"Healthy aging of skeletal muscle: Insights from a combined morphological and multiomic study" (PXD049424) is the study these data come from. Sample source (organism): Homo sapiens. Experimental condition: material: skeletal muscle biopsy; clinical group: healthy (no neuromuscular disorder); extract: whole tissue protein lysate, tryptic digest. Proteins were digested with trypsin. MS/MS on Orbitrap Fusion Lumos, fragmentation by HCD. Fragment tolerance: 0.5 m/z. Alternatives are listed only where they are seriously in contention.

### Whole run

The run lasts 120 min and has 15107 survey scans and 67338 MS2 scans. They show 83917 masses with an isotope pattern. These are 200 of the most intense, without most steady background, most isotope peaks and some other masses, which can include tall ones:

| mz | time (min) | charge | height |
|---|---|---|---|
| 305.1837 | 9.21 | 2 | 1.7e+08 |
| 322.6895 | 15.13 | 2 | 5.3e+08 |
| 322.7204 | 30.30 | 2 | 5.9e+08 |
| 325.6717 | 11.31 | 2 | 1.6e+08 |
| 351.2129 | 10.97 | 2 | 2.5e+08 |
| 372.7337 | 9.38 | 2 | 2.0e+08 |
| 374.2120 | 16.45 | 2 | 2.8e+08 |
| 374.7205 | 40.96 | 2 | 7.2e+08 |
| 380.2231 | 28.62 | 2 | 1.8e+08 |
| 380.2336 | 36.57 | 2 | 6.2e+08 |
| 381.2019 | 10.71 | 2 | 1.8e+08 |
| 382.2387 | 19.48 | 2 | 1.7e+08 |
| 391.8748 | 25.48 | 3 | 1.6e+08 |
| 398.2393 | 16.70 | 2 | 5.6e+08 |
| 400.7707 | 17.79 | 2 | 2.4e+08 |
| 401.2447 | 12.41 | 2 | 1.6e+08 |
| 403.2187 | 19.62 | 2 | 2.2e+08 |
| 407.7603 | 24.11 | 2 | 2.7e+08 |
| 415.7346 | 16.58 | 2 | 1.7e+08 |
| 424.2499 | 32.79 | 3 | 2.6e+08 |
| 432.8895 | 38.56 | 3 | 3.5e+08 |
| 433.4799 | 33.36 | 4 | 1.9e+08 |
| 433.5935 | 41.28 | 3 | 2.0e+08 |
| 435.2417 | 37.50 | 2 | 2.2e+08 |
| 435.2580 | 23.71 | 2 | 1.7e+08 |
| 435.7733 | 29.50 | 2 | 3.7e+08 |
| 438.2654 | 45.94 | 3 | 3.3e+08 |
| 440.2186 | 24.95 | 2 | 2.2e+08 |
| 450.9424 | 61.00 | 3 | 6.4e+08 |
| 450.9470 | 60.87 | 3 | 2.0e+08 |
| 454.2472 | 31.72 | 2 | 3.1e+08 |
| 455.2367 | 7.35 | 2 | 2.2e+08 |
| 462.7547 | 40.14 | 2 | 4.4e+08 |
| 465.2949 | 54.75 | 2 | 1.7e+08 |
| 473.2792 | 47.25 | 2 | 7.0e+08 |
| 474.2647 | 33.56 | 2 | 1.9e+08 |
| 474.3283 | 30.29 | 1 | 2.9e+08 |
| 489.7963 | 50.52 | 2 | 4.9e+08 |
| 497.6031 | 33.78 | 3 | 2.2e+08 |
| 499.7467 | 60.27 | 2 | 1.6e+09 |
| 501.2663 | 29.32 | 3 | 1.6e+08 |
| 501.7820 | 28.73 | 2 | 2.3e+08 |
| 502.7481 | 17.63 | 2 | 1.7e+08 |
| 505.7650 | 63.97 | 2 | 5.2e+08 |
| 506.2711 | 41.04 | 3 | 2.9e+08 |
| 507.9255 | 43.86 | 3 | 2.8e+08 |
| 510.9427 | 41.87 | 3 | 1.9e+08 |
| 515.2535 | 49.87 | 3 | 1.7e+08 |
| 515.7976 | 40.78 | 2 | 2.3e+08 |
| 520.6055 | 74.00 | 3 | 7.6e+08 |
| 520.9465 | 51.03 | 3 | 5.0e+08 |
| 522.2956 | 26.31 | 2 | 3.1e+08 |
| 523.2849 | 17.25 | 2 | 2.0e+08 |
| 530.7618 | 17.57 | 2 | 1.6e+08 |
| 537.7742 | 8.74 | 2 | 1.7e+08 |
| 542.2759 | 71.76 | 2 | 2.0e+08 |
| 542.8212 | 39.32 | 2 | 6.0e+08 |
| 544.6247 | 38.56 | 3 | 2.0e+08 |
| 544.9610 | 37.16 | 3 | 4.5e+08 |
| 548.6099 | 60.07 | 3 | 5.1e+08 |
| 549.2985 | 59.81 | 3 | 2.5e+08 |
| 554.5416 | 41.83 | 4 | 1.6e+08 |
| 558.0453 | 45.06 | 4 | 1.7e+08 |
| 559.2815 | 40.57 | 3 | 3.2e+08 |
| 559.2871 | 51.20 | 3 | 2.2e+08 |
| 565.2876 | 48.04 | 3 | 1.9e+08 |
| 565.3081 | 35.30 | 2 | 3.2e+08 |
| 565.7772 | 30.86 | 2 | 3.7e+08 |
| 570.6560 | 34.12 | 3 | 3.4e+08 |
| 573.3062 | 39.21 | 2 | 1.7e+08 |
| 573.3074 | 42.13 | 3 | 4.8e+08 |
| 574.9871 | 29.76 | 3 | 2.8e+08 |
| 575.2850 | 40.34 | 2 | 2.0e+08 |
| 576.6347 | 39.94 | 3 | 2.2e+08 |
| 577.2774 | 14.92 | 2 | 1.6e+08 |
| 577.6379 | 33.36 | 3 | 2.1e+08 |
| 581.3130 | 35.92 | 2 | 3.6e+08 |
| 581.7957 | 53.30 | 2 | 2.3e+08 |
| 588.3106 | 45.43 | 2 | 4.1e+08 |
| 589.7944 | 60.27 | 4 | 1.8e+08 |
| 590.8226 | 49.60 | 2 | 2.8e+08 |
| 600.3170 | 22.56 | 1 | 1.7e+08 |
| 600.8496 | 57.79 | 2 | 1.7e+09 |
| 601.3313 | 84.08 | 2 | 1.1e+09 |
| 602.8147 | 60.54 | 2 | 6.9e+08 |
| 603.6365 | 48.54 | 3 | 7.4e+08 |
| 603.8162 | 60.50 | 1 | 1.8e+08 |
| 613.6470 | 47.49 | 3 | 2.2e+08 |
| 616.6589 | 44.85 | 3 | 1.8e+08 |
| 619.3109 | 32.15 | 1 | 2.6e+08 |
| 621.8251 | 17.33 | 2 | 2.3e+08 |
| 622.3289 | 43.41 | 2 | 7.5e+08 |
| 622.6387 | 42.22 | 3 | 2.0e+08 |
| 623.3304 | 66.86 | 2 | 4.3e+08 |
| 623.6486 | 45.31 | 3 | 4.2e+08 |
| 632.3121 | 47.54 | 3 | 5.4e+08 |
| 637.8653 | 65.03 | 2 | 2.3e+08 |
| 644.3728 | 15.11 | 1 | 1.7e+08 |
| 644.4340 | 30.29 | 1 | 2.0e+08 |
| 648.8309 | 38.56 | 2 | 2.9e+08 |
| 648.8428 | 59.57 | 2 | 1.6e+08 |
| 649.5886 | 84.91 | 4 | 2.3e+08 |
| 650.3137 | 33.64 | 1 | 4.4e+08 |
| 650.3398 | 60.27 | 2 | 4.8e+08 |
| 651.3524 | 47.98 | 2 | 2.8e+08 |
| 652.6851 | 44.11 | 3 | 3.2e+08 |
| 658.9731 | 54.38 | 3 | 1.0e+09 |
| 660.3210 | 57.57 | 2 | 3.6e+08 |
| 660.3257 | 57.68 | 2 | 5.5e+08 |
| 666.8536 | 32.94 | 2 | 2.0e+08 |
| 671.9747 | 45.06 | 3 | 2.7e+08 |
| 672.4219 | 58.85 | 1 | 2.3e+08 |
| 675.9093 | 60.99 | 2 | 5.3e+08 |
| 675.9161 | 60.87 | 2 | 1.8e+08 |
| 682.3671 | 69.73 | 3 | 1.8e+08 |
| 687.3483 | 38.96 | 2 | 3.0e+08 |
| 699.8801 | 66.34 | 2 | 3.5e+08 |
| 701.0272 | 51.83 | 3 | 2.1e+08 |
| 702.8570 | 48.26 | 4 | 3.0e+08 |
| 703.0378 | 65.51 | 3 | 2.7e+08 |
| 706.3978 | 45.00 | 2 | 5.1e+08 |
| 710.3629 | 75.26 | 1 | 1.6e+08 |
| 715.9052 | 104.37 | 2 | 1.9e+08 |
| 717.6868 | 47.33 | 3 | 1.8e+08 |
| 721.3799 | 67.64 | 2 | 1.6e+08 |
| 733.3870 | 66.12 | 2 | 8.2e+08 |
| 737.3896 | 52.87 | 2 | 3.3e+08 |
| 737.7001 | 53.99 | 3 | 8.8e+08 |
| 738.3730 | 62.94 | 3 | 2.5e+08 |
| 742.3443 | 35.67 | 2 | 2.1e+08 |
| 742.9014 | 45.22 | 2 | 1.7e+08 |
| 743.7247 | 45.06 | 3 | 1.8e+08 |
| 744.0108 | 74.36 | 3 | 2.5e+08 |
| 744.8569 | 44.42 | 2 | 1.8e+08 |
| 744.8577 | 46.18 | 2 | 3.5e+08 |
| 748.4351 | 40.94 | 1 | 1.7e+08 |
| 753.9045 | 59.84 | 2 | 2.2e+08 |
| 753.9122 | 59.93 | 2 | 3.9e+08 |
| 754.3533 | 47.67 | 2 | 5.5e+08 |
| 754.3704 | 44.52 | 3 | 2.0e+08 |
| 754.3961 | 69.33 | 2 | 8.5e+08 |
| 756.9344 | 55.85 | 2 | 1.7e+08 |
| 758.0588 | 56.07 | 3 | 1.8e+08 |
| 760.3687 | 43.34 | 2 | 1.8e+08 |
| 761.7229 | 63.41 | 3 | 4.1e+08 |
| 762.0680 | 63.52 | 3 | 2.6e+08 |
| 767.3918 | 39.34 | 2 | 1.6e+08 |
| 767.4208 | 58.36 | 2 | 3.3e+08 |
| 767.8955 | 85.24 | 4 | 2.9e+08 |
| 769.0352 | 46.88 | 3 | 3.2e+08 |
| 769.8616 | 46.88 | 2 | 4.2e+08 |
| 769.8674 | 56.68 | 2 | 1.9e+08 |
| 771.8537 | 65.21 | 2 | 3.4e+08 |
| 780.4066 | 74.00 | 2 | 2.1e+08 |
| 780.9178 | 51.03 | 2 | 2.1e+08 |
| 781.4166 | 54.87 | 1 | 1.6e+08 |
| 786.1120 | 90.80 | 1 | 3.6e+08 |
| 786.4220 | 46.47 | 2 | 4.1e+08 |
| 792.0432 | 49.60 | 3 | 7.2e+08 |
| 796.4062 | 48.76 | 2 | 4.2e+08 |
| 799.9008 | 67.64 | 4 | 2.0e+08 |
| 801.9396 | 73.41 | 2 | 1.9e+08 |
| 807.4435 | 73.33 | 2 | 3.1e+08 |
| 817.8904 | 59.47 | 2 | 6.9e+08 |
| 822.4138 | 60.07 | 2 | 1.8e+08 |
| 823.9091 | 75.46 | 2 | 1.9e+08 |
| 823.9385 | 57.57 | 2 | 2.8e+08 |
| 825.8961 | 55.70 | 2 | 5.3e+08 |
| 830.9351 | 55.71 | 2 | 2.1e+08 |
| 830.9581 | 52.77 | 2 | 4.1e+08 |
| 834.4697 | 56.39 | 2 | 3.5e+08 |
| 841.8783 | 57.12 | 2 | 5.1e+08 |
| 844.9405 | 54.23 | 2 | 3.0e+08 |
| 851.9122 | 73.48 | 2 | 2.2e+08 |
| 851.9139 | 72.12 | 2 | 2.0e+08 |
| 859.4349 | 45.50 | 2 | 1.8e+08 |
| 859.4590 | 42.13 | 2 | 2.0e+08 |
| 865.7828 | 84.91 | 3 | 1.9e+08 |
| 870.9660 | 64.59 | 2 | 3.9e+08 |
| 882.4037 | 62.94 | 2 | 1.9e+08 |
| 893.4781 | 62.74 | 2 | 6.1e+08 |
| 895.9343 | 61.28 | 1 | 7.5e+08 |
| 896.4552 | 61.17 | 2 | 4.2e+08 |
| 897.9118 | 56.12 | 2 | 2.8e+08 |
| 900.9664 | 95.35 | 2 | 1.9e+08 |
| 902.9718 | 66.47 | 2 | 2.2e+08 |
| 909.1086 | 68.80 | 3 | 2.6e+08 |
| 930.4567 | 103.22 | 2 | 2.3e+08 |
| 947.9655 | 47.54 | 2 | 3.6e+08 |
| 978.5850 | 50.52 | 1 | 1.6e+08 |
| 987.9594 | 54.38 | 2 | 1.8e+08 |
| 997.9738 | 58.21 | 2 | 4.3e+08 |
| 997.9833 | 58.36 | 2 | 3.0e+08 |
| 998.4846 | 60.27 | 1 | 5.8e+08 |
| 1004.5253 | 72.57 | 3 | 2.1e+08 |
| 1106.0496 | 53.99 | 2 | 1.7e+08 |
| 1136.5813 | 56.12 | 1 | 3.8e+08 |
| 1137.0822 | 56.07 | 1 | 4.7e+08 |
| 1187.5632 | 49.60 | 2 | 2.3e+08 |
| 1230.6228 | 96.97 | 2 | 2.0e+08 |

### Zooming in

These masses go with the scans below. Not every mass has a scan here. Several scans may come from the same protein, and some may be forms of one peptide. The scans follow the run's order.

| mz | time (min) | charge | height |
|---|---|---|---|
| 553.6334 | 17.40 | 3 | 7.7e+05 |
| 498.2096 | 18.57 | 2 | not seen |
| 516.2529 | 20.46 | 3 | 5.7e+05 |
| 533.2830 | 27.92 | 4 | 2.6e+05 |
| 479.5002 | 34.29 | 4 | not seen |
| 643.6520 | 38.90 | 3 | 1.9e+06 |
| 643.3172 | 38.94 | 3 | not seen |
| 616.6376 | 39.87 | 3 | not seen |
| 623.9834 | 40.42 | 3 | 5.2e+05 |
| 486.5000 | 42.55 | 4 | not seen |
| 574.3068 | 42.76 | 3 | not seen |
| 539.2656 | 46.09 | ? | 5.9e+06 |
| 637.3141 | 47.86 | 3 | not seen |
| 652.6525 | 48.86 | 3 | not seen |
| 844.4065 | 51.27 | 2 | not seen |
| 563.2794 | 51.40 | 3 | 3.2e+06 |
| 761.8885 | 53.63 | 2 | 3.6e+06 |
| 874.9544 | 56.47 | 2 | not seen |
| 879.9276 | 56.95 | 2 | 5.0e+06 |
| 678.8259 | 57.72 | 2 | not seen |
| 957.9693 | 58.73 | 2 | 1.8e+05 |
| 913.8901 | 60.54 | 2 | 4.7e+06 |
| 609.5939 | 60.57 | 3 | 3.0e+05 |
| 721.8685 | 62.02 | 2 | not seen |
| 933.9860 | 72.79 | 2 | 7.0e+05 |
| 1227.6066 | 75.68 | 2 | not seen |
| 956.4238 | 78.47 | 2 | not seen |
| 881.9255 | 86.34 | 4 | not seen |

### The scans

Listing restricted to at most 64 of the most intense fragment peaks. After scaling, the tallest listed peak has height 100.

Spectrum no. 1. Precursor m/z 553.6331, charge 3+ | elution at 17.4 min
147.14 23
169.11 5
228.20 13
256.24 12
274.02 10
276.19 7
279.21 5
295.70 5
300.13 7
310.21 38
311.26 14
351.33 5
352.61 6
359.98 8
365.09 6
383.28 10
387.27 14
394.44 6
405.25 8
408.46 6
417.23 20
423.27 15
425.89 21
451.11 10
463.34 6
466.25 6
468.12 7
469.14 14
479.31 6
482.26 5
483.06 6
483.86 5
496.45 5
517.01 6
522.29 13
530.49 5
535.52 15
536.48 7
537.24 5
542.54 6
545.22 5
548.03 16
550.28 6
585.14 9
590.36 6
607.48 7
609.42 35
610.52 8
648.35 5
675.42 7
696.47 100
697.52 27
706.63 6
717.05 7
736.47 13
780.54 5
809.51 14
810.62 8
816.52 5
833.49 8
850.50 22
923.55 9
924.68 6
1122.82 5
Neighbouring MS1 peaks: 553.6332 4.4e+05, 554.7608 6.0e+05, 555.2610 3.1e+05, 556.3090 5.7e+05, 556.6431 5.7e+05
Ranked matches: {"VKHNQENLSSVLYK": 0.50, "VKHNQENISSVLYK": 0.50}
Source protein: Nebulin (NEB, P20929)
Fragment annotation under the best match: y1+ = 147.14 | y2+ = 310.21 | y3+ = 423.27 | y4+ = 522.29 | y5+ = 609.42 | y6+ = 696.47 | y7+ = 809.51 | y8+ = 923.55 | y13++ = 780.54 | b2+ = 228.20 | b4+ = 479.31 | b5+ = 607.48 | b6+ = 736.47 | b7+ = 850.50 | b7++ = 425.89 | b8++ = 482.26 | b12++ = 675.42 | b5-NH3+ = 590.36 | parent-H2O+++ = 548.03 | y5+ isotope = 610.52 | y6+ isotope = 697.52 | y7+ isotope = 810.62 | y8+ isotope = 924.68

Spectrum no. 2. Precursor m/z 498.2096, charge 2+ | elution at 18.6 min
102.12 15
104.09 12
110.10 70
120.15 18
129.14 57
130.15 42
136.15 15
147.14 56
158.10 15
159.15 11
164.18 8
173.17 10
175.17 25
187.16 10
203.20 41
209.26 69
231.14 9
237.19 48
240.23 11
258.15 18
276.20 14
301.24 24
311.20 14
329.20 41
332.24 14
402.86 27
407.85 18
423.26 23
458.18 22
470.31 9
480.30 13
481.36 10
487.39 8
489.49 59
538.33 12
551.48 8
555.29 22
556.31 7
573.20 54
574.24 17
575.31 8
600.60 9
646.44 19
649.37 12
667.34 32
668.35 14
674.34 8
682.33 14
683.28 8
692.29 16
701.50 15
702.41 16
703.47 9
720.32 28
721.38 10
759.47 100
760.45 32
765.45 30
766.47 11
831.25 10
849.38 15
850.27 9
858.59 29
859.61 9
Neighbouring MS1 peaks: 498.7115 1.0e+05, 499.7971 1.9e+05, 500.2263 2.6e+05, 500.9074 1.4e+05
Ranked matches: {"(fo)-YHEDFEK": 0.90}
Source protein: Nebulin (NEB, P20929) (or a close relative)
Fragment annotation: y1+ = 147.14 | y2+ = 276.20 | y3+ = 423.26 | y4+ = 538.33 | y5+ = 667.34 | y6++ = 402.86 | b2+ = 329.20 | b3+ = 458.18 | b4+ = 573.20 | b5+ = 720.32 | b6+ = 849.38 | y1-H2O+ = 129.14 | y2-H2O+ = 258.15 | b2-H2O+ = 311.20 | b4-H2O+ = 555.29 | b6-H2O+ = 831.25 | a1+ = 164.18 | a2+ = 301.24 | parent-H2O++ = 489.49 | H immonium = 110.10 | F immonium = 120.15 | Y immonium = 136.15 | b4-H2O+ isotope = 556.31 | b4+ isotope = 574.24 | y5+ isotope = 668.35 | b5+ isotope = 721.38 | b6+ isotope = 850.27

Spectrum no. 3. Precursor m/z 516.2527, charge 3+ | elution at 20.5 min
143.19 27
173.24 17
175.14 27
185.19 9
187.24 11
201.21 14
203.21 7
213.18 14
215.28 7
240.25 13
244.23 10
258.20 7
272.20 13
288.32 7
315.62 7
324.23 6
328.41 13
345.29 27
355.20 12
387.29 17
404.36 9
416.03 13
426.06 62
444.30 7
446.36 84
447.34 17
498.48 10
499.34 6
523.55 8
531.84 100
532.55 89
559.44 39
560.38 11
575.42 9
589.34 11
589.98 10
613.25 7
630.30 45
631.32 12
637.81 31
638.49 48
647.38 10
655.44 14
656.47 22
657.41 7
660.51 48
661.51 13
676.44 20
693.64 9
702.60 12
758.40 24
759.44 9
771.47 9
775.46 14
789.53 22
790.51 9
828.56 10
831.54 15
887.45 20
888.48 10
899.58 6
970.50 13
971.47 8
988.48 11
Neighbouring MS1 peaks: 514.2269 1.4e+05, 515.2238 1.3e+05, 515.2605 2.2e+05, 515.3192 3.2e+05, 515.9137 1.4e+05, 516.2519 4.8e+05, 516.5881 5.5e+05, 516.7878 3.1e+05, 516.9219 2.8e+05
Ranked matches: {"RN(deam)DQDQETITGLR": 0.75, "R(cit)NDQDQETITGLR": 0.15}
Source protein: Nebulin (NEB, P20929)
Fragment annotation under the best match: y1+ = 175.14 | y2+ = 288.32 | y3+ = 345.29 | y3++ = 173.24 | y4+ = 446.36 | y5+ = 559.44 | y6+ = 660.51 | y7+ = 789.53 | y11++ = 638.49 | b2+ = 272.20 | b3+ = 387.29 | b4++ = 258.20 | b5+ = 630.30 | b5++ = 315.62 | b6+ = 758.40 | b7+ = 887.45 | b7++ = 444.30 | b8+ = 988.48 | y7-H2O+ = 771.47 | y8-H2O+ = 899.58 | b5-NH3+ = 613.25 | b8-H2O+ = 970.50 | a2+ = 244.23 | y4+ isotope = 447.34 | y5+ isotope = 560.38 | b5+ isotope = 631.32 | y6+ isotope = 661.51 | b6+ isotope = 759.44 | y7+ isotope = 790.51 | b7+ isotope = 888.48

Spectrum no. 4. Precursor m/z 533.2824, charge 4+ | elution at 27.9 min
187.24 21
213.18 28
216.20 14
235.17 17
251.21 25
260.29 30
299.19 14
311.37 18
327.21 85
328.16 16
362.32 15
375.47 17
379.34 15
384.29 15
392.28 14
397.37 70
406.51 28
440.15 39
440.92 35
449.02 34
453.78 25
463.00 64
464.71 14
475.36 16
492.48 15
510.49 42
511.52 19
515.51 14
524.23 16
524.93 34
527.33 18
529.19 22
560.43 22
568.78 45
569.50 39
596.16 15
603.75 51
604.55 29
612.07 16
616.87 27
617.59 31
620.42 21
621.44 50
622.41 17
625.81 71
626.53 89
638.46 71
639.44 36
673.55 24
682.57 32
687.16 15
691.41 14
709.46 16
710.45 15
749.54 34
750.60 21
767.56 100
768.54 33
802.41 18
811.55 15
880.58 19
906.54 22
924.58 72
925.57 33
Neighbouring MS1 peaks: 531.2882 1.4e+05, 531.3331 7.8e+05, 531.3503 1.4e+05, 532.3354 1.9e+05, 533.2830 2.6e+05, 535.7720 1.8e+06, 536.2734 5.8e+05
Ranked matches: {"SKGHYHTIPDNLEQLHLK": 0.99}
Source protein: Nebulin (NEB, P20929)
Fragment annotation: y2+ = 260.29 | y3+ = 397.37 | y4+ = 510.49 | y5+ = 638.46 | y6+ = 767.56 | y6++ = 384.29 | y7+ = 880.58 | y10++ = 603.75 | b2+ = 216.20 | b7++ = 406.51 | b8+ = 924.58 | b8++ = 463.00 | b10++ = 568.78 | b11++ = 625.81 | b12++ = 682.57 | y3-H2O+ = 379.34 | b4-H2O+ = 392.28 | b8-H2O+ = 906.54 | b11-H2O++ = 616.87 | b12-H2O++ = 673.55 | y15+++ or y5-H2O+ = 620.42 | parent-H2O++++ = 529.19 | y5+ isotope = 639.44 | y6+ isotope = 768.54 | b8+ isotope = 925.57

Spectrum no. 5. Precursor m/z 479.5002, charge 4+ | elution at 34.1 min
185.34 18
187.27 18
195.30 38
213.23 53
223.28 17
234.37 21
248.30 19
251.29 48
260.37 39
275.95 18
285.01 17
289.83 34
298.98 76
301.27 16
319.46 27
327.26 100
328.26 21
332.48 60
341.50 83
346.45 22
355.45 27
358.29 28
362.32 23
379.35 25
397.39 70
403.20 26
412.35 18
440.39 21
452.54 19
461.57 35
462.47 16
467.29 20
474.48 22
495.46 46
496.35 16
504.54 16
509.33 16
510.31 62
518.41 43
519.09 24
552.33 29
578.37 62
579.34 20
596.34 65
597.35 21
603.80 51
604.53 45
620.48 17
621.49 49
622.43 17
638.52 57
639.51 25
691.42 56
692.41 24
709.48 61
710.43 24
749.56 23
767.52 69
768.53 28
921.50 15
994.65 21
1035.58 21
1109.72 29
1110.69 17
Compared with scan 4, the neutral mass is about 215.13 Da lighter. Shared peaks include scan 4's y2+, y3+, y4+, y5+, y6+ and y10++. Moved by the same mass, divided by the ion's charge: scan 4's b7++ to 298.98 (b5++ here), b8+ to 709.48 (b6+ here), b8++ to 355.45 (b6++ here), b10++ to 461.57 (b8++ here), b11++ to 518.41 (b9++ here).
Ranked matches: {"GHYHTIPDNLEQLHLK": 0.99}
Source protein: Nebulin (NEB, P20929)
Fragment annotation: y2+ = 260.37 | y3+ = 397.39 | y4+ = 510.31 | y5+ = 638.52 | y6+ = 767.52 | y8+ = 994.65 | y8+++ = 332.48 | y9+ = 1109.72 | y10++ = 603.80 | b2+ = 195.30 | b3+ = 358.29 | b4+ = 495.46 | b4++ = 248.30 | b5+ = 596.34 | b5++ = 298.98 | b6+ = 709.48 | b6++ = 355.45 | b8+ = 921.50 | b8++ = 461.57 | b9+ = 1035.58 | b9++ = 518.41 | y3-H2O+ = 379.35 | y6-H2O+ = 749.56 | b5-H2O+ = 578.37 | b6-H2O+ = 691.42 | b8-H2O++ = 452.54 | b9-H2O++ = 509.33 | a4+ = 467.29 | y5-H2O+ or y15+++ = 620.48 | b4+ isotope = 496.35 | b5-H2O+ isotope = 579.34 | b5+ isotope = 597.35 | b6-H2O+ isotope = 692.41 | b6+ isotope = 710.43 | y6+ isotope = 768.53 | y9+ isotope = 1110.69

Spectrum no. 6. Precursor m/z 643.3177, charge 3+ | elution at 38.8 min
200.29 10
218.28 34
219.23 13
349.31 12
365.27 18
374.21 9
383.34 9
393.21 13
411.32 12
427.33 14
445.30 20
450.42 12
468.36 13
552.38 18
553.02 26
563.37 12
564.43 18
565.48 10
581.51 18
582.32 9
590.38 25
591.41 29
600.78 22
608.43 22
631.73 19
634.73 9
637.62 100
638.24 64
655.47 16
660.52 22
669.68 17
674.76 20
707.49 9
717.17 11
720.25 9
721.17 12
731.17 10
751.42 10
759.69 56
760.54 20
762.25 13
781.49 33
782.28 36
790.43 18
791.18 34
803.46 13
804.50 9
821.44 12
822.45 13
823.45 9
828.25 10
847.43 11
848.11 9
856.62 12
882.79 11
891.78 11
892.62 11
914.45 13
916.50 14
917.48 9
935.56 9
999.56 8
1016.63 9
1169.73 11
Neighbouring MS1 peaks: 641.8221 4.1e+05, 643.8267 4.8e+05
Ranked matches: {"EGSHGLSMLGRPDIEMAK": 0.99}
Source protein: Nebulin (NEB, P20929)
Fragment annotation: y2+ = 218.28 | y3+ = 349.31 | y5+ = 591.41 | y7+ = 803.46 | y9+ = 1016.63 | y12++ = 674.76 | y13++ = 731.17 | y14++ = 759.69 | y15++ = 828.25 | b4+ = 411.32 | b5+ = 468.36 | b13++ = 669.68 | b15++ = 790.43 | y2-H2O+ = 200.29 | b4-H2O+ = 393.21 | b13-H2O++ = 660.52 | b11++ or b6-H2O+ = 563.37 | b6+ or y16+++ = 581.51 | b8-H2O+ or b15-H2O++ = 781.49 | parent-H2O+++ = 637.62

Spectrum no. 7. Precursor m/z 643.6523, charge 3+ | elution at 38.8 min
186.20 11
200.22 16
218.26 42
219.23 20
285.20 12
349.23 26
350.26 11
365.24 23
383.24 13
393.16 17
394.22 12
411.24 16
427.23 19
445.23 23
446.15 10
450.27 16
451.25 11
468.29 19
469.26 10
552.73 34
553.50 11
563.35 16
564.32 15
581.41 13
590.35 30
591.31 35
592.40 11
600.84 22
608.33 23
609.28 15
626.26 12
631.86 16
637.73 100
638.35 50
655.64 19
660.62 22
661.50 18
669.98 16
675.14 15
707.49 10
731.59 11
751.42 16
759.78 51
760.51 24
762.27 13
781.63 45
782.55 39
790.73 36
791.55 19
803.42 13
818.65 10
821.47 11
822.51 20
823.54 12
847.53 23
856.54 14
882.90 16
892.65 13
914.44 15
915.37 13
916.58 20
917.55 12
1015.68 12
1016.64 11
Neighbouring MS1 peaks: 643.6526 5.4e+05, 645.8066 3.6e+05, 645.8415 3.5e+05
Ranked matches: none found

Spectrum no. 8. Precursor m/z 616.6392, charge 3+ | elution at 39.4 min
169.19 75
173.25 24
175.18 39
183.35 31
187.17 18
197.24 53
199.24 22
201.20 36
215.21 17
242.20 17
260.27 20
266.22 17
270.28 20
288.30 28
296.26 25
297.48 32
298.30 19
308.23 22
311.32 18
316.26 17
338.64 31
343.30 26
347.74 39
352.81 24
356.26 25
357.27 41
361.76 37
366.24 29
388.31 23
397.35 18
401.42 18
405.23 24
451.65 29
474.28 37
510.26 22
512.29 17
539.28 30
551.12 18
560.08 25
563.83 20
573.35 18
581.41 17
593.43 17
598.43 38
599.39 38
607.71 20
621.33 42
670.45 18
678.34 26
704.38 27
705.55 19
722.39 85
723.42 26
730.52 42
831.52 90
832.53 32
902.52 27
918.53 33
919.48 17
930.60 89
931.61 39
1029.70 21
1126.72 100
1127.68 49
Ranked matches: {"HKGC(triox)FTPVVTDPITER": 0.75}
Source protein: Nebulin (NEB, P20929), if the peptide is right
Fragment annotation: y1+ = 175.18 | y3+ = 405.23 | y5++ = 308.23 | y6+ = 730.52 | y7+ = 831.52 | y8+ = 930.60 | y9+ = 1029.70 | y10+ = 1126.72 | y10++ = 563.83 | b2+ = 266.22 | b4+ = 474.28 | b5+ = 621.33 | b5++ = 311.32 | b6+ = 722.39 | b6++ = 361.76 | b8+ = 918.53 | b10++ = 560.08 | y3-NH3+ = 388.31 | y5-NH3+ = 598.43 | b6-H2O+ = 704.38 | b6+ isotope = 723.42 | y7+ isotope = 832.53 | b8+ isotope = 919.48 | y8+ isotope = 931.61 | y10+ isotope = 1127.68

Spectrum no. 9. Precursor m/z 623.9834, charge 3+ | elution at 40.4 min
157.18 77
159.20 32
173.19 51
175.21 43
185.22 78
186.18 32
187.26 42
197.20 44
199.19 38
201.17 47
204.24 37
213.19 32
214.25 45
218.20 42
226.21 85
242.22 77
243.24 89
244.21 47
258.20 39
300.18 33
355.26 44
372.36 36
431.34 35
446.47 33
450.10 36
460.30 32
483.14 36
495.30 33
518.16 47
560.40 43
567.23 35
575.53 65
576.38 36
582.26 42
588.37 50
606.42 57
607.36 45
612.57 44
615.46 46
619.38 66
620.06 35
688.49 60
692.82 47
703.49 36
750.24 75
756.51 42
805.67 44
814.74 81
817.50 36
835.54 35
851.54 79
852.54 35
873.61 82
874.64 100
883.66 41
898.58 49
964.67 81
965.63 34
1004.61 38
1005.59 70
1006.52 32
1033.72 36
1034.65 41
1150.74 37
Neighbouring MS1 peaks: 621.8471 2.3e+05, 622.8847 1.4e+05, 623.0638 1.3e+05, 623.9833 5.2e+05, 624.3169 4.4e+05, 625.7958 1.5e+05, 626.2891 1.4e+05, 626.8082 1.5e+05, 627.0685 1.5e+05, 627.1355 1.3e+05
Ranked matches: {"NQENFSSVLYKENLGK": 0.99}
Source protein: Nebulin (NEB, P20929)
Fragment annotation: y2+ = 204.24 | y4+ = 431.34 | y5+ = 560.40 | y6+ = 688.49 | y7+ = 851.54 | y8+ = 964.67 | y8++ = 483.14 | y10+ = 1150.74 | y11++ = 619.38 | y12++ = 692.82 | y13++ = 750.24 | y14++ = 814.74 | b2+ = 243.24 | b3+ = 372.36 | y7+ isotope = 852.54 | y8+ isotope = 965.63

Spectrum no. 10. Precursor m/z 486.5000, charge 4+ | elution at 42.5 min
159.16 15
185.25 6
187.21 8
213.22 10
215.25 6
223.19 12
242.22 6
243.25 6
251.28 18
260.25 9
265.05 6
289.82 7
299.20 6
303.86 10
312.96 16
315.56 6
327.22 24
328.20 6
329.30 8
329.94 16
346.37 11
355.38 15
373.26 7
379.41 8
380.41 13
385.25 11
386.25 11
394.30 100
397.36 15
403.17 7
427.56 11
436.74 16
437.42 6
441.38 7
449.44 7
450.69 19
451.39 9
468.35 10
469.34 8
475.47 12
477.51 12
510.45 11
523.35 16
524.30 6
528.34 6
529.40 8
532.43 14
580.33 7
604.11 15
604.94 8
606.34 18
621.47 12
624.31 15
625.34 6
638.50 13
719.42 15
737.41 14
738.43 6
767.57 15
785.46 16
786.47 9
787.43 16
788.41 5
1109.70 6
Against scan 5, the neutral mass is about 28.00 Da heavier. Shared peaks include that scan's y2+, y3+, y4+, y5+, y6+, y9+ and y10++. Shifted by that mass, divided by the ion's charge: scan 5's b2+ to 223.19, b3+ to 386.25, b5+ to 624.31, b5++ to 312.96, b6+ to 737.41.
Ranked matches: {"(fo)-GHYHTIPDNLEQLHLK": 0.85}
Source protein: Nebulin (NEB, P20929)
Fragment annotation: y2+ = 260.25 | y3+ = 397.36 | y4+ = 510.45 | y5+ = 638.50 | y6+ = 767.57 | y9+ = 1109.70 | y10++ = 604.11 | b2+ = 223.19 | b3+ = 386.25 | b5+ = 624.31 | b5++ = 312.96 | b6+ = 737.41 | b8++ = 475.47 | b9++ = 532.43 | y2-H2O+ = 242.22 | y3-H2O+ = 379.41 | y5-NH3+ = 621.47 | b5-H2O+ = 606.34 | b6-H2O+ = 719.42 | b4+ or b9-H2O++ = 523.35 | b5+ isotope = 625.34 | b6+ isotope = 738.43

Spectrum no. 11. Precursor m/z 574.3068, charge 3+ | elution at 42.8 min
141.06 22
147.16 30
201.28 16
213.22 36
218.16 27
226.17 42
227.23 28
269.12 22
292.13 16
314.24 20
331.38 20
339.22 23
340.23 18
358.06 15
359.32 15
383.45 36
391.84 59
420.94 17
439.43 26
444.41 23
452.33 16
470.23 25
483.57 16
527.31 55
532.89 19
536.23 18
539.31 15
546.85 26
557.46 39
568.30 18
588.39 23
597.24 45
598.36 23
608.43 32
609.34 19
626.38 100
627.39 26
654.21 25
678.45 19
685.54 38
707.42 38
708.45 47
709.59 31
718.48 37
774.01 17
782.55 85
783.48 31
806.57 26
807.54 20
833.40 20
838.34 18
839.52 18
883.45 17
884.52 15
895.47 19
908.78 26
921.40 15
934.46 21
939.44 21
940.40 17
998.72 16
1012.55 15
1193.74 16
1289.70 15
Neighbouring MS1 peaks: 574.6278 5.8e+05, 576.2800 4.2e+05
Ranked matches: {"GTC(cam)HAVPDTPQILLAK": 0.99}
Source protein: Nebulin (NEB, P20929)
Fragment annotation: y1+ = 147.16 | y2+ = 218.16 | y3+ = 331.38 | y4+ = 444.41 | y5+ = 557.46 | y6+ = 685.54 | y7+ = 782.55 | y7++ = 391.84 | y9+ = 998.72 | b5+ = 527.31 | b6+ = 626.38 | b8+ = 838.34 | b9+ = 939.44 | b9++ = 470.23 | b2-H2O+ = 141.06 | b9-H2O+ = 921.40 | b6+ isotope = 627.39 | y7+ isotope = 783.48

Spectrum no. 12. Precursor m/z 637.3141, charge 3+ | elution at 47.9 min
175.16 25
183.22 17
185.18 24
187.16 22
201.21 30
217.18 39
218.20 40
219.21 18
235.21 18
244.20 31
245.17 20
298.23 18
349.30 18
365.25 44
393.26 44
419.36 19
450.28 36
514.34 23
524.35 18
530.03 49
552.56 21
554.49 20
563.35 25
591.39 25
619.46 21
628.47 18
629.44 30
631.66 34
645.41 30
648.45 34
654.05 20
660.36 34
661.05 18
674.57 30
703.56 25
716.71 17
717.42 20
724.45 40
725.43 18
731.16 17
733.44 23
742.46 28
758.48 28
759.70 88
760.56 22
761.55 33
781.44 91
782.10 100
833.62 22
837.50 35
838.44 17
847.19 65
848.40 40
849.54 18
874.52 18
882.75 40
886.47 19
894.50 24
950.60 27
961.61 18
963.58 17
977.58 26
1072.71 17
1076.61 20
Ranked matches: {"EGS(-h2o)HGLSMLGRPDIEMAK": 0.45, "E(-h2o)GSHGLSMLGRPDIEMAK": 0.35}
Source protein: Nebulin (NEB, P20929), if the peptide is right
Fragment annotation under the best match: y2+ = 218.20 | y3+ = 349.30 | y3++ = 175.16 | y5+ = 591.39 | y12++ = 674.57 | y13++ = 731.16 | y14++ = 759.70 | y15+++ = 552.56 | b2+ = 187.16 | b4+ = 393.26 | b5+ = 450.28 | b6+ = 563.35 | b9+ = 894.50 | b11++ = 554.49 | b13++ = 660.36 | b16++ = 847.19 | b17++ = 882.75 | y2-NH3+ = 201.21 | b8+ or b15++ = 781.44 | parent-H2O+++ = 631.66

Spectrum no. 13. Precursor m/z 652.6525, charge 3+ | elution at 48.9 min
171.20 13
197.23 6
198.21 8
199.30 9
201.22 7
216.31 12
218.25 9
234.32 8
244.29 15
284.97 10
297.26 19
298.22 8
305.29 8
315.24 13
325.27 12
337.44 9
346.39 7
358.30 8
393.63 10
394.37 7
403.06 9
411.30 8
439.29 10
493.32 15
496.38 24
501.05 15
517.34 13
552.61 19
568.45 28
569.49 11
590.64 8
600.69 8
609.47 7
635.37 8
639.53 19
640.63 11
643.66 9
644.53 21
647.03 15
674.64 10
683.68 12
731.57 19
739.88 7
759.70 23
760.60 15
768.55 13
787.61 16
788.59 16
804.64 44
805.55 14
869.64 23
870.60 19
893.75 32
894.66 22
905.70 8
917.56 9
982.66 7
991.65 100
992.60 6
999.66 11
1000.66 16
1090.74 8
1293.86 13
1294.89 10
Ranked matches: none found

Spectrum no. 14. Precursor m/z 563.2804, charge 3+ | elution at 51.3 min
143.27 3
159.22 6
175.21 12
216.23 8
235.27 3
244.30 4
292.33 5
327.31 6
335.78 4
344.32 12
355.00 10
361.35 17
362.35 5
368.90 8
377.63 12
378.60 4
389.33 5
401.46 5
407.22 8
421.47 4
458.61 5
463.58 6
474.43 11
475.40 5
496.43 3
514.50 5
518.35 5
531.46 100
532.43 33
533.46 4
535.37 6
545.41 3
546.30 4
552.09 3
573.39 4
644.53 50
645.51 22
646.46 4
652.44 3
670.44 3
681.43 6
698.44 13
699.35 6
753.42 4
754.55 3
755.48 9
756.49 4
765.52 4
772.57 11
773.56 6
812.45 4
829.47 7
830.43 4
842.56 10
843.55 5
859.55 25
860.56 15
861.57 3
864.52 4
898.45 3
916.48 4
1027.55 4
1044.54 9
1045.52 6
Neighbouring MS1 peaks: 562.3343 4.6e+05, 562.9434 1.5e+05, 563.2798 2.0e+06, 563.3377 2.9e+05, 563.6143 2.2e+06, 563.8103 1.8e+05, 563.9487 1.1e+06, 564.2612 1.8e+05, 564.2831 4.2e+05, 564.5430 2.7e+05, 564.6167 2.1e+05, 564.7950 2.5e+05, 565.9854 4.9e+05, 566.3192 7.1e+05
Ranked matches: {"YKENYMSQLGIWR": 0.99}
Source protein: Nebulin (NEB, P20929)
Fragment annotation: y1+ = 175.21 | y2+ = 361.35 | y3+ = 474.43 | y4+ = 531.46 | y5+ = 644.53 | y6+ = 772.57 | y7+ = 859.55 | b2+ = 292.33 | b4+ = 535.37 | b5+ = 698.44 | b6+ = 829.47 | b7+ = 916.48 | b8+ = 1044.54 | y2-NH3+ = 344.32 | y6-NH3+ = 755.48 | y7-NH3+ = 842.56 | b4-NH3+ = 518.35 | b5-NH3+ = 681.43 | b6-NH3+ = 812.45 | b7-H2O+ = 898.45 | b8-NH3+ = 1027.55 | a5+ = 670.44 | W immonium = 159.22 | y2+ isotope = 362.35 | y3+ isotope = 475.40 | y4+ isotope = 532.43 | y5+ isotope = 645.51 | b5+ isotope = 699.35 | y6-NH3+ isotope = 756.49 | y6+ isotope = 773.56 | b6+ isotope = 830.43 | y7-NH3+ isotope = 843.55 | y7+ isotope = 860.56 | b8+ isotope = 1045.52

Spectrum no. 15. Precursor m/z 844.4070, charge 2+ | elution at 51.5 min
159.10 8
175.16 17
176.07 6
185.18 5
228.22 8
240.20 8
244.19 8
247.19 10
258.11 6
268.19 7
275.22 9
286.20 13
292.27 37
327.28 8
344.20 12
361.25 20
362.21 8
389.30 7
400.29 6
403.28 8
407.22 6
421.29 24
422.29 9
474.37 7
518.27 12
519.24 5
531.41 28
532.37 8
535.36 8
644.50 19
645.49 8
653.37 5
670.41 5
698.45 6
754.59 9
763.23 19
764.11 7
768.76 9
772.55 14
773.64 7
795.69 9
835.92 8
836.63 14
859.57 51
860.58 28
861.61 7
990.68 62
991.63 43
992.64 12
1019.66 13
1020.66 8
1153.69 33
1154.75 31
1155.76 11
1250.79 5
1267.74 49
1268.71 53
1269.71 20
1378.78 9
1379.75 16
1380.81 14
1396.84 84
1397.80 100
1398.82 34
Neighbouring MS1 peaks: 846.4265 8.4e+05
Same neutral mass as scan 14, in a different charge state and at about the same time. Recurring here: that scan's b5+, y1+, y2+, y3+, y4+, y5+, y6+ and y7+.
Ranked matches: {"YKENYMSQLGIWR": 0.90}
Source protein: Nebulin (NEB, P20929)
Fragment annotation: y1+ = 175.16 | y2+ = 361.25 | y3+ = 474.37 | y4+ = 531.41 | y5+ = 644.50 | y6+ = 772.55 | y7+ = 859.57 | y8+ = 990.68 | y9+ = 1153.69 | y10+ = 1267.74 | y11+ = 1396.84 | y12++ = 763.23 | b2+ = 292.27 | b3+ = 421.29 | b4+ = 535.36 | b5+ = 698.45 | y2-NH3+ = 344.20 | y10-NH3+ = 1250.79 | y11-H2O+ = 1378.78 | y11-NH3+ = 1379.75 | b2-NH3+ = 275.22 | b3-H2O+ = 403.28 | b4-NH3+ = 518.27 | a5+ = 670.41 | W immonium = 159.10 | b3+ isotope = 422.29 | b4-NH3+ isotope = 519.24 | y4+ isotope = 532.37 | y5+ isotope = 645.49 | y6+ isotope = 773.64 | y7+ isotope = 860.58 | y8+ isotope = 991.63 | y11-NH3+ isotope = 1380.81

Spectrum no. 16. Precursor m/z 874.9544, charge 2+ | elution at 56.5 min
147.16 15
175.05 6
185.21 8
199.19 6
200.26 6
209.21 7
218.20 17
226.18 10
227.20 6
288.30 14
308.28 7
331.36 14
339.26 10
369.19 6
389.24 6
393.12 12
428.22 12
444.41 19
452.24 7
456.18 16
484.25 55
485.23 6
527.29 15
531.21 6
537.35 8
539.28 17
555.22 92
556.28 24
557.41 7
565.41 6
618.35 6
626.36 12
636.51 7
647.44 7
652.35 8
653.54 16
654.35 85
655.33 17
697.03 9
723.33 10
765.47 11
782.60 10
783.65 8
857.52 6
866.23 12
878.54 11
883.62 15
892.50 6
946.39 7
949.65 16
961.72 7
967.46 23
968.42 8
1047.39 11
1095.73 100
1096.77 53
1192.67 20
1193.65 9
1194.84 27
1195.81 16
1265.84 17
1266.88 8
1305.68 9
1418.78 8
Against scan 11, this peptide measures about 28.00 Da heavier. Recurring here: that scan's y1+, y2+, y3+, y4+ and y7+. Shifted by that mass: scan 11's b5+ to 555.22, b6+ to 654.35, b9+ to 967.46.
Ranked matches: {"(fo)-GTC(cam)HAVPDTPQILLAK": 0.80}
Source protein: Nebulin (NEB, P20929), if the peptide is right
Fragment annotation: y1+ = 147.16 | y2+ = 218.20 | y3+ = 331.36 | y4+ = 444.41 | y7+ = 782.60 | y8+ = 883.62 | y10+ = 1095.73 | y11+ = 1194.84 | y12+ = 1265.84 | b4+ = 484.25 | b5+ = 555.22 | b6+ = 654.35 | b9+ = 967.46 | b11+ = 1192.67 | b12+ = 1305.68 | b12++ = 653.54 | b13+ = 1418.78 | y7-NH3+ = 765.47 | b5-H2O+ = 537.35 | a4+ = 456.18 | a5+ = 527.29 | a6+ = 626.36 | a7+ = 723.33 | parent-H2O++ = 866.23 | b4+ isotope = 485.23 | b5+ isotope = 556.28 | b6+ isotope = 655.33 | b9+ isotope = 968.42 | y10+ isotope = 1096.77 | b11+ isotope = 1193.65 | y11+ isotope = 1195.81 | y12+ isotope = 1266.88

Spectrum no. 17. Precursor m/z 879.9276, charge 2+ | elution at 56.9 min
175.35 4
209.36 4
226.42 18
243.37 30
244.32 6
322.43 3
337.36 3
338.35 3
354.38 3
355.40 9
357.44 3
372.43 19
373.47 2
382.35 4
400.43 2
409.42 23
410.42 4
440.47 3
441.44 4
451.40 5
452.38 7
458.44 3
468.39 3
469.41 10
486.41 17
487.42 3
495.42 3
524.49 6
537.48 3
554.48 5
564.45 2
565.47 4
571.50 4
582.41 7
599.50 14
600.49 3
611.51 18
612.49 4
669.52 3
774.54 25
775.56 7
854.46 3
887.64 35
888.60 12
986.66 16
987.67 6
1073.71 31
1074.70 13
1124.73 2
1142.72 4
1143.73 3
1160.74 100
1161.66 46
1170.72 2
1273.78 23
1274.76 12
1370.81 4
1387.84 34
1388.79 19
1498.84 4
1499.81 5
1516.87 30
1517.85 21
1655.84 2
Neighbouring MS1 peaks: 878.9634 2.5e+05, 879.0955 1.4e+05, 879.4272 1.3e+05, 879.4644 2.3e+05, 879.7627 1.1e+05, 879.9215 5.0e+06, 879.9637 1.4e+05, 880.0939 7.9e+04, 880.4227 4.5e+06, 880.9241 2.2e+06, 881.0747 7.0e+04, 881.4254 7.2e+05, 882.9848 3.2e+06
Ranked matches: {"NQENISSVLYSDSFR": 0.90}
Source protein: Nebulin (NEB, P20929)
Fragment annotation: y1+ = 175.35 | y2+ = 322.43 | y3+ = 409.42 | y4+ = 524.49 | y5+ = 611.51 | y6+ = 774.54 | y7+ = 887.64 | y8+ = 986.66 | y9+ = 1073.71 | y9++ = 537.48 | y10+ = 1160.74 | y11+ = 1273.78 | y12+ = 1387.84 | y13+ = 1516.87 | b2+ = 243.37 | b3+ = 372.43 | b4+ = 486.41 | b5+ = 599.50 | y10-H2O+ = 1142.72 | y12-NH3+ = 1370.81 | y13-H2O+ = 1498.84 | y13-NH3+ = 1499.81 | b2-NH3+ = 226.42 | b3-H2O+ = 354.38 | b3-NH3+ = 355.40 | b4-H2O+ = 468.39 | b4-NH3+ = 469.41 | b5-NH3+ = 582.41 | b6-NH3+ = 669.52 | a4+ = 458.44 | a5+ = 571.50 | b3+ isotope = 373.47 | y3+ isotope = 410.42 | b4+ isotope = 487.42 | b5+ isotope = 600.49 | y5+ isotope = 612.49 | y6+ isotope = 775.56 | y7+ isotope = 888.60 | y8+ isotope = 987.67 | y9+ isotope = 1074.70 | y10+ isotope = 1161.66 | y11+ isotope = 1274.76 | y12+ isotope = 1388.79 | y13+ isotope = 1517.85

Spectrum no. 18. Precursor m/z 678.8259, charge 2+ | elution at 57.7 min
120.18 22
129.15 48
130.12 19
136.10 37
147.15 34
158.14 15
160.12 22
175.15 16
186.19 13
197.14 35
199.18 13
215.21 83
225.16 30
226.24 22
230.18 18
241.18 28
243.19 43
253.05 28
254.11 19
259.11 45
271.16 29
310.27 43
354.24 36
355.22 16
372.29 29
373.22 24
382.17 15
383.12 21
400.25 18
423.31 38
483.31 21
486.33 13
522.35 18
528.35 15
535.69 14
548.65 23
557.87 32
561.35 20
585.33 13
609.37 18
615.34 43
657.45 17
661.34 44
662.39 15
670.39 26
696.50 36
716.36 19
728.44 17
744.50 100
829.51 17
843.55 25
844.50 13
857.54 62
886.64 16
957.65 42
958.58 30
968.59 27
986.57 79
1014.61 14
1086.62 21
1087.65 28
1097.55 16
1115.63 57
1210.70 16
Ranked matches: {"(fo)-NQENFSSVLYK": 0.55}
Source protein: Nebulin (NEB, P20929), if the peptide is right
Fragment annotation: y1+ = 147.15 | y2+ = 310.27 | y3+ = 423.31 | y4+ = 522.35 | y5+ = 609.37 | y6+ = 696.50 | y7+ = 843.55 | y8+ = 957.65 | y9+ = 1086.62 | b2+ = 271.16 | b3+ = 400.25 | b5+ = 661.34 | b10+ = 1210.70 | y1-H2O+ = 129.15 | b3-H2O+ = 382.17 | b3-NH3+ = 383.12 | a2+ = 243.19 | a3+ = 372.29 | a4+ = 486.33 | F immonium = 120.18 | Y immonium = 136.10 | b5+ isotope = 662.39 | y7+ isotope = 844.50 | y8+ isotope = 958.58

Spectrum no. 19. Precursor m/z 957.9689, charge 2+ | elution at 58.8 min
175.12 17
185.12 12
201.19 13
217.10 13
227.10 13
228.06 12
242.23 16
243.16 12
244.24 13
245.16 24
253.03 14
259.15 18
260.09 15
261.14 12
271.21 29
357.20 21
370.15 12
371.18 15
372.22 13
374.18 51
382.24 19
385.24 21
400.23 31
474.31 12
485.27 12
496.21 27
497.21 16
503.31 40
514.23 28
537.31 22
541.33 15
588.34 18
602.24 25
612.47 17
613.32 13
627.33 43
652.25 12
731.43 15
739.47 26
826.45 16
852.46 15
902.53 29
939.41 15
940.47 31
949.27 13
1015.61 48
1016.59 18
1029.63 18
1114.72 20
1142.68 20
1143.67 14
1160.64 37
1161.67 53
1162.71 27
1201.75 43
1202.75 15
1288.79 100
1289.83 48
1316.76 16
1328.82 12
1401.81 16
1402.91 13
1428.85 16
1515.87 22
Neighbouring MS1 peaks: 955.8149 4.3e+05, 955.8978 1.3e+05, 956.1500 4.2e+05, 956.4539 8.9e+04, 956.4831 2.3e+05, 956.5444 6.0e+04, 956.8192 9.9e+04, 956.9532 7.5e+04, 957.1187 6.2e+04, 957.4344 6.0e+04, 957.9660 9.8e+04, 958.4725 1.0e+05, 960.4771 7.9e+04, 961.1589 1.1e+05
Ranked matches: {"(fo)-NQENISSVLYSDSFRK": 0.80}
Source protein: Nebulin (NEB, P20929), if the peptide is right
Fragment annotation: y4+ = 537.31 | y6+ = 739.47 | y7+ = 902.53 | y8+ = 1015.61 | y9+ = 1114.72 | y10+ = 1201.75 | y11+ = 1288.79 | y12+ = 1401.81 | y13+ = 1515.87 | b2+ = 271.21 | b3+ = 400.23 | b4+ = 514.23 | b5+ = 627.33 | b3-H2O+ = 382.24 | b4-H2O+ = 496.21 | parent-H2O++ = 949.27 | y8+ isotope = 1016.59 | y10+ isotope = 1202.75 | y11+ isotope = 1289.83 | y12+ isotope = 1402.91

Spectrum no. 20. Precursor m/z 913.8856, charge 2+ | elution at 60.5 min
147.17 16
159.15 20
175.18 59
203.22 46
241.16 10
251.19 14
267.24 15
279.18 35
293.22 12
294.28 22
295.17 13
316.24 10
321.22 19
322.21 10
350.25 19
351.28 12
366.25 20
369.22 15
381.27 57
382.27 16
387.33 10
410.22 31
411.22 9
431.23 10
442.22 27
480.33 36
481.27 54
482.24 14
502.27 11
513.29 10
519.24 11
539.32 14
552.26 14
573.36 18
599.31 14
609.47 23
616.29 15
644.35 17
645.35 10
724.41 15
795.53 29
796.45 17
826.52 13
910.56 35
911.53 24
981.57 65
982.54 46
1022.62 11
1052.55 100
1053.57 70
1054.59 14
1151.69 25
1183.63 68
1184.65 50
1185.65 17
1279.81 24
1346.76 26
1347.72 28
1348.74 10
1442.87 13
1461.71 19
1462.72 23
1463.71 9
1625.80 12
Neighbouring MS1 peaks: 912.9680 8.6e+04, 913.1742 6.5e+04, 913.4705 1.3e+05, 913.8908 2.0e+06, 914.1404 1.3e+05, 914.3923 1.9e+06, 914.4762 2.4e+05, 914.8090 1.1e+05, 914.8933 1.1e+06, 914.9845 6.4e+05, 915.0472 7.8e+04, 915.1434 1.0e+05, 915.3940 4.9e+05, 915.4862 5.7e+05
Ranked matches: {"AMYDYMAADADEVSFK": 0.99}
Source protein: Nebulin (NEB, P20929)
Fragment annotation: y1+ = 147.17 | y2+ = 294.28 | y3+ = 381.27 | y4+ = 480.33 | y5+ = 609.47 | y6+ = 724.41 | y7+ = 795.53 | y8+ = 910.56 | y9+ = 981.57 | y10+ = 1052.55 | y11+ = 1183.63 | y12+ = 1346.76 | y13+ = 1461.71 | b2+ = 203.22 | b3+ = 366.25 | b4+ = 481.27 | b5+ = 644.35 | b12+ = 1347.72 | a2+ = 175.18 | a5+ = 616.29 | y3+ isotope = 382.27 | b4+ isotope = 482.24 | y7+ isotope = 796.45 | y8+ isotope = 911.53 | y9+ isotope = 982.54 | y10+ isotope = 1053.57 | y11+ isotope = 1184.65 | b12+ isotope = 1348.74

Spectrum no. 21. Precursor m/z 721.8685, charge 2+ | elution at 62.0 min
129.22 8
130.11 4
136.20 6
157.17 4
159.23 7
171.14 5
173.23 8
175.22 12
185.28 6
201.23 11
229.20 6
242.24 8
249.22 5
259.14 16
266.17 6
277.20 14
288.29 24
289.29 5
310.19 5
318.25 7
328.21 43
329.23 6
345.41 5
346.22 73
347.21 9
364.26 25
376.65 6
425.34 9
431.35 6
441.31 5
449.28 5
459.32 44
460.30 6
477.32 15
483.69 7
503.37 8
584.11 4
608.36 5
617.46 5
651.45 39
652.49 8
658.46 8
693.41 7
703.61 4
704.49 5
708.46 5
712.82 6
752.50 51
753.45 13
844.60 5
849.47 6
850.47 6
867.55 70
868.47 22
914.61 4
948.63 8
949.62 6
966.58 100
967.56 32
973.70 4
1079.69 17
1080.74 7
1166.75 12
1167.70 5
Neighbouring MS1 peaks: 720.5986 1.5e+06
Ranked matches: {"(fo)-FTSIVDTPEHLR": 0.70, "FT(fo)SIVDTPEHLR": 0.15}
Source protein: Nebulin (NEB, P20929)
Fragment annotation under the best match: y1+ = 175.22 | y2+ = 288.29 | y3+ = 425.34 | y5+ = 651.45 | y6+ = 752.50 | y7+ = 867.55 | y8+ = 966.58 | y9+ = 1079.69 | y10+ = 1166.75 | b2+ = 277.20 | b3+ = 364.26 | b4+ = 477.32 | y1-H2O+ = 157.17 | y7-H2O+ = 849.47 | y8-H2O+ = 948.63 | b2-H2O+ = 259.14 | b3-H2O+ = 346.22 | b4-H2O+ = 459.32 | a2+ = 249.22 | a4+ = 449.28 | y5+ isotope = 652.49 | y6+ isotope = 753.45 | y7+ isotope = 868.47 | y8+ isotope = 967.56 | y9+ isotope = 1080.74 | y10+ isotope = 1167.70

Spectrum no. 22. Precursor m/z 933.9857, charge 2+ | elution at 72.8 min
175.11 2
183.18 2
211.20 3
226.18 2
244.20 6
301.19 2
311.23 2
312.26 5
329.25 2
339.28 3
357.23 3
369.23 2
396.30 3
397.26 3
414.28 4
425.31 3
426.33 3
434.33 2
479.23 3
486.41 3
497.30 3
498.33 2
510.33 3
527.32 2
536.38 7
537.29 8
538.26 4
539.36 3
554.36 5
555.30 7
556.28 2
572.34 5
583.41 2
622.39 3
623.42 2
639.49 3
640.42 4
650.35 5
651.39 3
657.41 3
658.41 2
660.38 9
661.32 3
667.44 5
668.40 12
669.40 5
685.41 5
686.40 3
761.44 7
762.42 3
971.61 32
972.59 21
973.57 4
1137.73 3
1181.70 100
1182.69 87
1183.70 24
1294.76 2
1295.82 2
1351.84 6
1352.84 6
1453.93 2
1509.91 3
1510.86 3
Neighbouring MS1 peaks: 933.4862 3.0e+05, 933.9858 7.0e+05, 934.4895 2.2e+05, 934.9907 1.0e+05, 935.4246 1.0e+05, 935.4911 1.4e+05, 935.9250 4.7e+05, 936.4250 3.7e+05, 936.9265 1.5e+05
Ranked matches: {"ENLGTGIPIPITPEMQR with an M+1 precursor": 0.50, "ENLGTGIPIPITPEMQ(deam)R": 0.10}
Source protein: Nebulin (NEB, P20929), if the peptide is right
Fragment annotation under the best match: y1+ = 175.11 | y3+ = 434.33 | y5+ = 660.38 | y6+ = 761.44 | y8+ = 971.61 | y8++ = 486.41 | y10+ = 1181.70 | y11+ = 1294.76 | y12+ = 1351.84 | y14+ = 1509.91 | b2+ = 244.20 | b3+ = 357.23 | b4+ = 414.28 | b6+ = 572.34 | b7+ = 685.41 | b2-H2O+ = 226.18 | b3-H2O+ = 339.28 | b4-H2O+ = 396.30 | b5-H2O+ = 497.30 | b6-H2O+ = 554.36 | b6-NH3+ = 555.30 | b7-H2O+ = 667.44 | b7-NH3+ = 668.40 | a3+ = 329.25 | a7+ = 657.41 | b6-NH3+ isotope = 556.28 | y5+ isotope = 661.32 | b7-NH3+ isotope = 669.40 | b7+ isotope = 686.40 | y6+ isotope = 762.42 | y8+ isotope = 972.59 | y10+ isotope = 1182.69 | y11+ isotope = 1295.82 | y12+ isotope = 1352.84 | y14+ isotope = 1510.86

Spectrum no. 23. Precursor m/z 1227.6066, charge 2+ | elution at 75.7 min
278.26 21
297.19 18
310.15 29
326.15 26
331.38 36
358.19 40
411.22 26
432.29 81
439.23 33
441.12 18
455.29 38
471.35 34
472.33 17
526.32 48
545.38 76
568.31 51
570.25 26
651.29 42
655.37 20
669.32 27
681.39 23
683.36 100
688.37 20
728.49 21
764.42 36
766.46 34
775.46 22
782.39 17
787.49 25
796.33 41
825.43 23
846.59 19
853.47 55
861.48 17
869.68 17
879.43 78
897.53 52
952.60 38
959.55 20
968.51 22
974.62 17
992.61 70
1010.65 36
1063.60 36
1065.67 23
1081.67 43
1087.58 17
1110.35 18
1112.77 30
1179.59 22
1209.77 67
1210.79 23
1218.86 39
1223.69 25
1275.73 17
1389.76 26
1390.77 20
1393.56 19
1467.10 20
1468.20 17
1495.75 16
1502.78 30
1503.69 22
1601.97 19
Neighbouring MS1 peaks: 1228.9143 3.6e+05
Ranked matches: {"(fo)-ESLIMNHVLNTSQLASSYQYK": 0.70, "ES(fo)LIMNHVLNTSQLASSYQYK": 0.10}
Source protein: Nebulin (NEB, P20929)
Fragment annotation under the best match: y2+ = 310.15 | y5+ = 688.37 | y6+ = 775.46 | y7+ = 846.59 | y8+ = 959.55 | y9+ = 1087.58 | y11+ = 1275.73 | y12+ = 1389.76 | y13+ = 1502.78 | y14+ = 1601.97 | y17++ = 992.61 | b3+ = 358.19 | b4+ = 471.35 | b7+ = 853.47 | b8+ = 952.60 | b9+ = 1065.67 | b10+ = 1179.59 | b13+ = 1495.75 | a7+ = 825.43 | parent-H2O++ = 1218.86 | y12+ isotope = 1390.77 | y13+ isotope = 1503.69

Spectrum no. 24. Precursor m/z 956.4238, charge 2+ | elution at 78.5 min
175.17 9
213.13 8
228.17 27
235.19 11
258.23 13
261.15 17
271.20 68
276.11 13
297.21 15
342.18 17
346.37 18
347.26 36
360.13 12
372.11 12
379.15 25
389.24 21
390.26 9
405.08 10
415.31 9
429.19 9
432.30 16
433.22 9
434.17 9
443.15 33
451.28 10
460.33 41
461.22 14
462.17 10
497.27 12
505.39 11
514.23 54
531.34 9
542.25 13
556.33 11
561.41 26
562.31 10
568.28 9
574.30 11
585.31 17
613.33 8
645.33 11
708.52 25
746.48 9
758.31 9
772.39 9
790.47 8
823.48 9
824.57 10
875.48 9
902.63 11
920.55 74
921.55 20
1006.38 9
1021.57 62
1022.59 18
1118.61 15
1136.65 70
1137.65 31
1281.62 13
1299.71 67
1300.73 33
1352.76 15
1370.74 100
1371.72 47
Ranked matches: {"GIGC(triox)YAYDTPDFTLAEK": 0.90}
Source protein: Nebulin (NEB, P20929)
Fragment annotation: y2+ = 276.11 | y3+ = 347.26 | y4+ = 460.33 | y5+ = 561.41 | y6+ = 708.52 | y7+ = 823.48 | y8+ = 920.55 | y9+ = 1021.57 | y10+ = 1136.65 | y11+ = 1299.71 | y12+ = 1370.74 | b3+ = 228.17 | b4+ = 379.15 | b5+ = 542.25 | b6+ = 613.33 | y2-H2O+ = 258.23 | y10-H2O+ = 1118.61 | y11-H2O+ = 1281.62 | b7-H2O+ = 758.31 | a5+ = 514.23 | a6+ = 585.31 | y4+ isotope = 461.22 | y5+ isotope = 562.31 | y8+ isotope = 921.55 | y9+ isotope = 1022.59 | y10+ isotope = 1137.65 | y11+ isotope = 1300.73 | y12+ isotope = 1371.72

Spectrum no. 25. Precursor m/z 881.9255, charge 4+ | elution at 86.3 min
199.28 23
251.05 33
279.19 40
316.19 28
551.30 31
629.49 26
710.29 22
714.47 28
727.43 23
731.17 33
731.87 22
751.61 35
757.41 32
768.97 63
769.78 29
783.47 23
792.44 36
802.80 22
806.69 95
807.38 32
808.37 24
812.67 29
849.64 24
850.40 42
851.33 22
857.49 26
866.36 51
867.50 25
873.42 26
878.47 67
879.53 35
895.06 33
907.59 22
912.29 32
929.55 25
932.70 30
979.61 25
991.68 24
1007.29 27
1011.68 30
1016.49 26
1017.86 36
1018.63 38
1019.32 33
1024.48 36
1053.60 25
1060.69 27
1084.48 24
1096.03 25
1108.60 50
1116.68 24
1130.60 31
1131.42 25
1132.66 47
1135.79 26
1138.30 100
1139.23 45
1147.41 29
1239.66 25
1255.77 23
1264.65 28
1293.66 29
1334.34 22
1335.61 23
Ranked matches: {"MFLQHGC(triox)NEILRPDMLTALYNSHMWSQIK": 0.80}
Source protein: Nebulin (NEB, P20929), if the peptide is right
Fragment annotation: y6+ = 792.44 | y7+ = 929.55 | y8+ = 1016.49 | y9+ = 1130.60 | y10+ = 1293.66 | y15++ = 912.29 | y18++ = 1096.03 | y18+++ = 731.17 | y19+++ = 768.97 | y20+++ = 806.69 | y21+++ = 849.64 | b2+ = 279.19 | b6+ = 714.47 | b8+ = 979.61 | b9+ = 1108.60 | b17++ = 1024.48 | b19++ = 1116.68 | b22+++ = 866.36 | y21-H2O++ = 1264.65 | a2+ = 251.05 | y17++ or b25+++ = 1017.86 | y9+ isotope = 1131.42

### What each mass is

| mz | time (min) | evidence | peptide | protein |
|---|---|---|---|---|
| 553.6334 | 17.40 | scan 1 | VKHNQENLSSVLYK (I or L uncertain) | NEB |
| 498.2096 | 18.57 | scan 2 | (fo)-YHEDFEK | NEB (or a close relative) |
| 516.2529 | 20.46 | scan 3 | RN(deam)DQDQETITGLR (site uncertain) | NEB |
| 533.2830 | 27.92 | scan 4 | SKGHYHTIPDNLEQLHLK | NEB |
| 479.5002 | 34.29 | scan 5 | GHYHTIPDNLEQLHLK | NEB |
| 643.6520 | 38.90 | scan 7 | no label | - |
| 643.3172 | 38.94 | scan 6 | EGSHGLSMLGRPDIEMAK | NEB |
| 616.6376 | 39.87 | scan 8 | HKGC(triox)FTPVVTDPITER (uncertain) | NEB, if the peptide is right |
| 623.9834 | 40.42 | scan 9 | NQENFSSVLYKENLGK | NEB |
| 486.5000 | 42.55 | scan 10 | (fo)-GHYHTIPDNLEQLHLK | NEB |
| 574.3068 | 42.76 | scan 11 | GTC(cam)HAVPDTPQILLAK | NEB |
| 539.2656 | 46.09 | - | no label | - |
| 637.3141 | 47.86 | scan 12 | EGS(-h2o)HGLSMLGRPDIEMAK (only a guess) | NEB, if the peptide is right |
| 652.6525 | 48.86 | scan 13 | no label | - |
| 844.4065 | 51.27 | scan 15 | YKENYMSQLGIWR | NEB |
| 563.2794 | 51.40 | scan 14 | YKENYMSQLGIWR | NEB |
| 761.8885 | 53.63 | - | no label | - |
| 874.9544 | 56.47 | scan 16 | (fo)-GTC(cam)HAVPDTPQILLAK (uncertain) | NEB, if the peptide is right |
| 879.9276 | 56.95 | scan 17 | NQENISSVLYSDSFR | NEB |
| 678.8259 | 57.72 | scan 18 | (fo)-NQENFSSVLYK (uncertain) | NEB, if the peptide is right |
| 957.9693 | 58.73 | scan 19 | (fo)-NQENISSVLYSDSFRK (uncertain) | NEB, if the peptide is right |
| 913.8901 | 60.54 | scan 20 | AMYDYMAADADEVSFK | NEB |
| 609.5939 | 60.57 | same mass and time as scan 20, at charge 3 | AMYDYMAADADEVSFK | NEB |
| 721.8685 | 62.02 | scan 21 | (fo)-FTSIVDTPEHLR (site uncertain) | NEB |
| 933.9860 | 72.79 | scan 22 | ENLGTGIPIPITPEMQR with an M+1 precursor (uncertain) | NEB, if the peptide is right |
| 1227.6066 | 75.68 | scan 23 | (fo)-ESLIMNHVLNTSQLASSYQYK (site uncertain) | NEB |
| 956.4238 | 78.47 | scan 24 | GIGC(triox)YAYDTPDFTLAEK | NEB |
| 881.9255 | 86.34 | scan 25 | MFLQHGC(triox)NEILRPDMLTALYNSHMWSQIK (uncertain) | NEB, if the peptide is right |

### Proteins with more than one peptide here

- Scans 1, 2, 3, 4, 5, 6, 9, 10, 11, 14, 15, 17, 20, 21, 23 and 24: 14 peptides of Nebulin (NEB, P20929). These scans cover residues 7002-7014, 7046-7062, 7153-7164, 7327-7342, 7468-7485, 7549-7569, 7575-7592, 7939-7954, 8060-8073, 8249-8263, 8294-8300, 8343-8355 and 8473-8488 of its 8525 residues. 1 of the peptides could also come from a close relative. Scans 8, 12, 16, 18, 19, 22 and 25 may belong here too.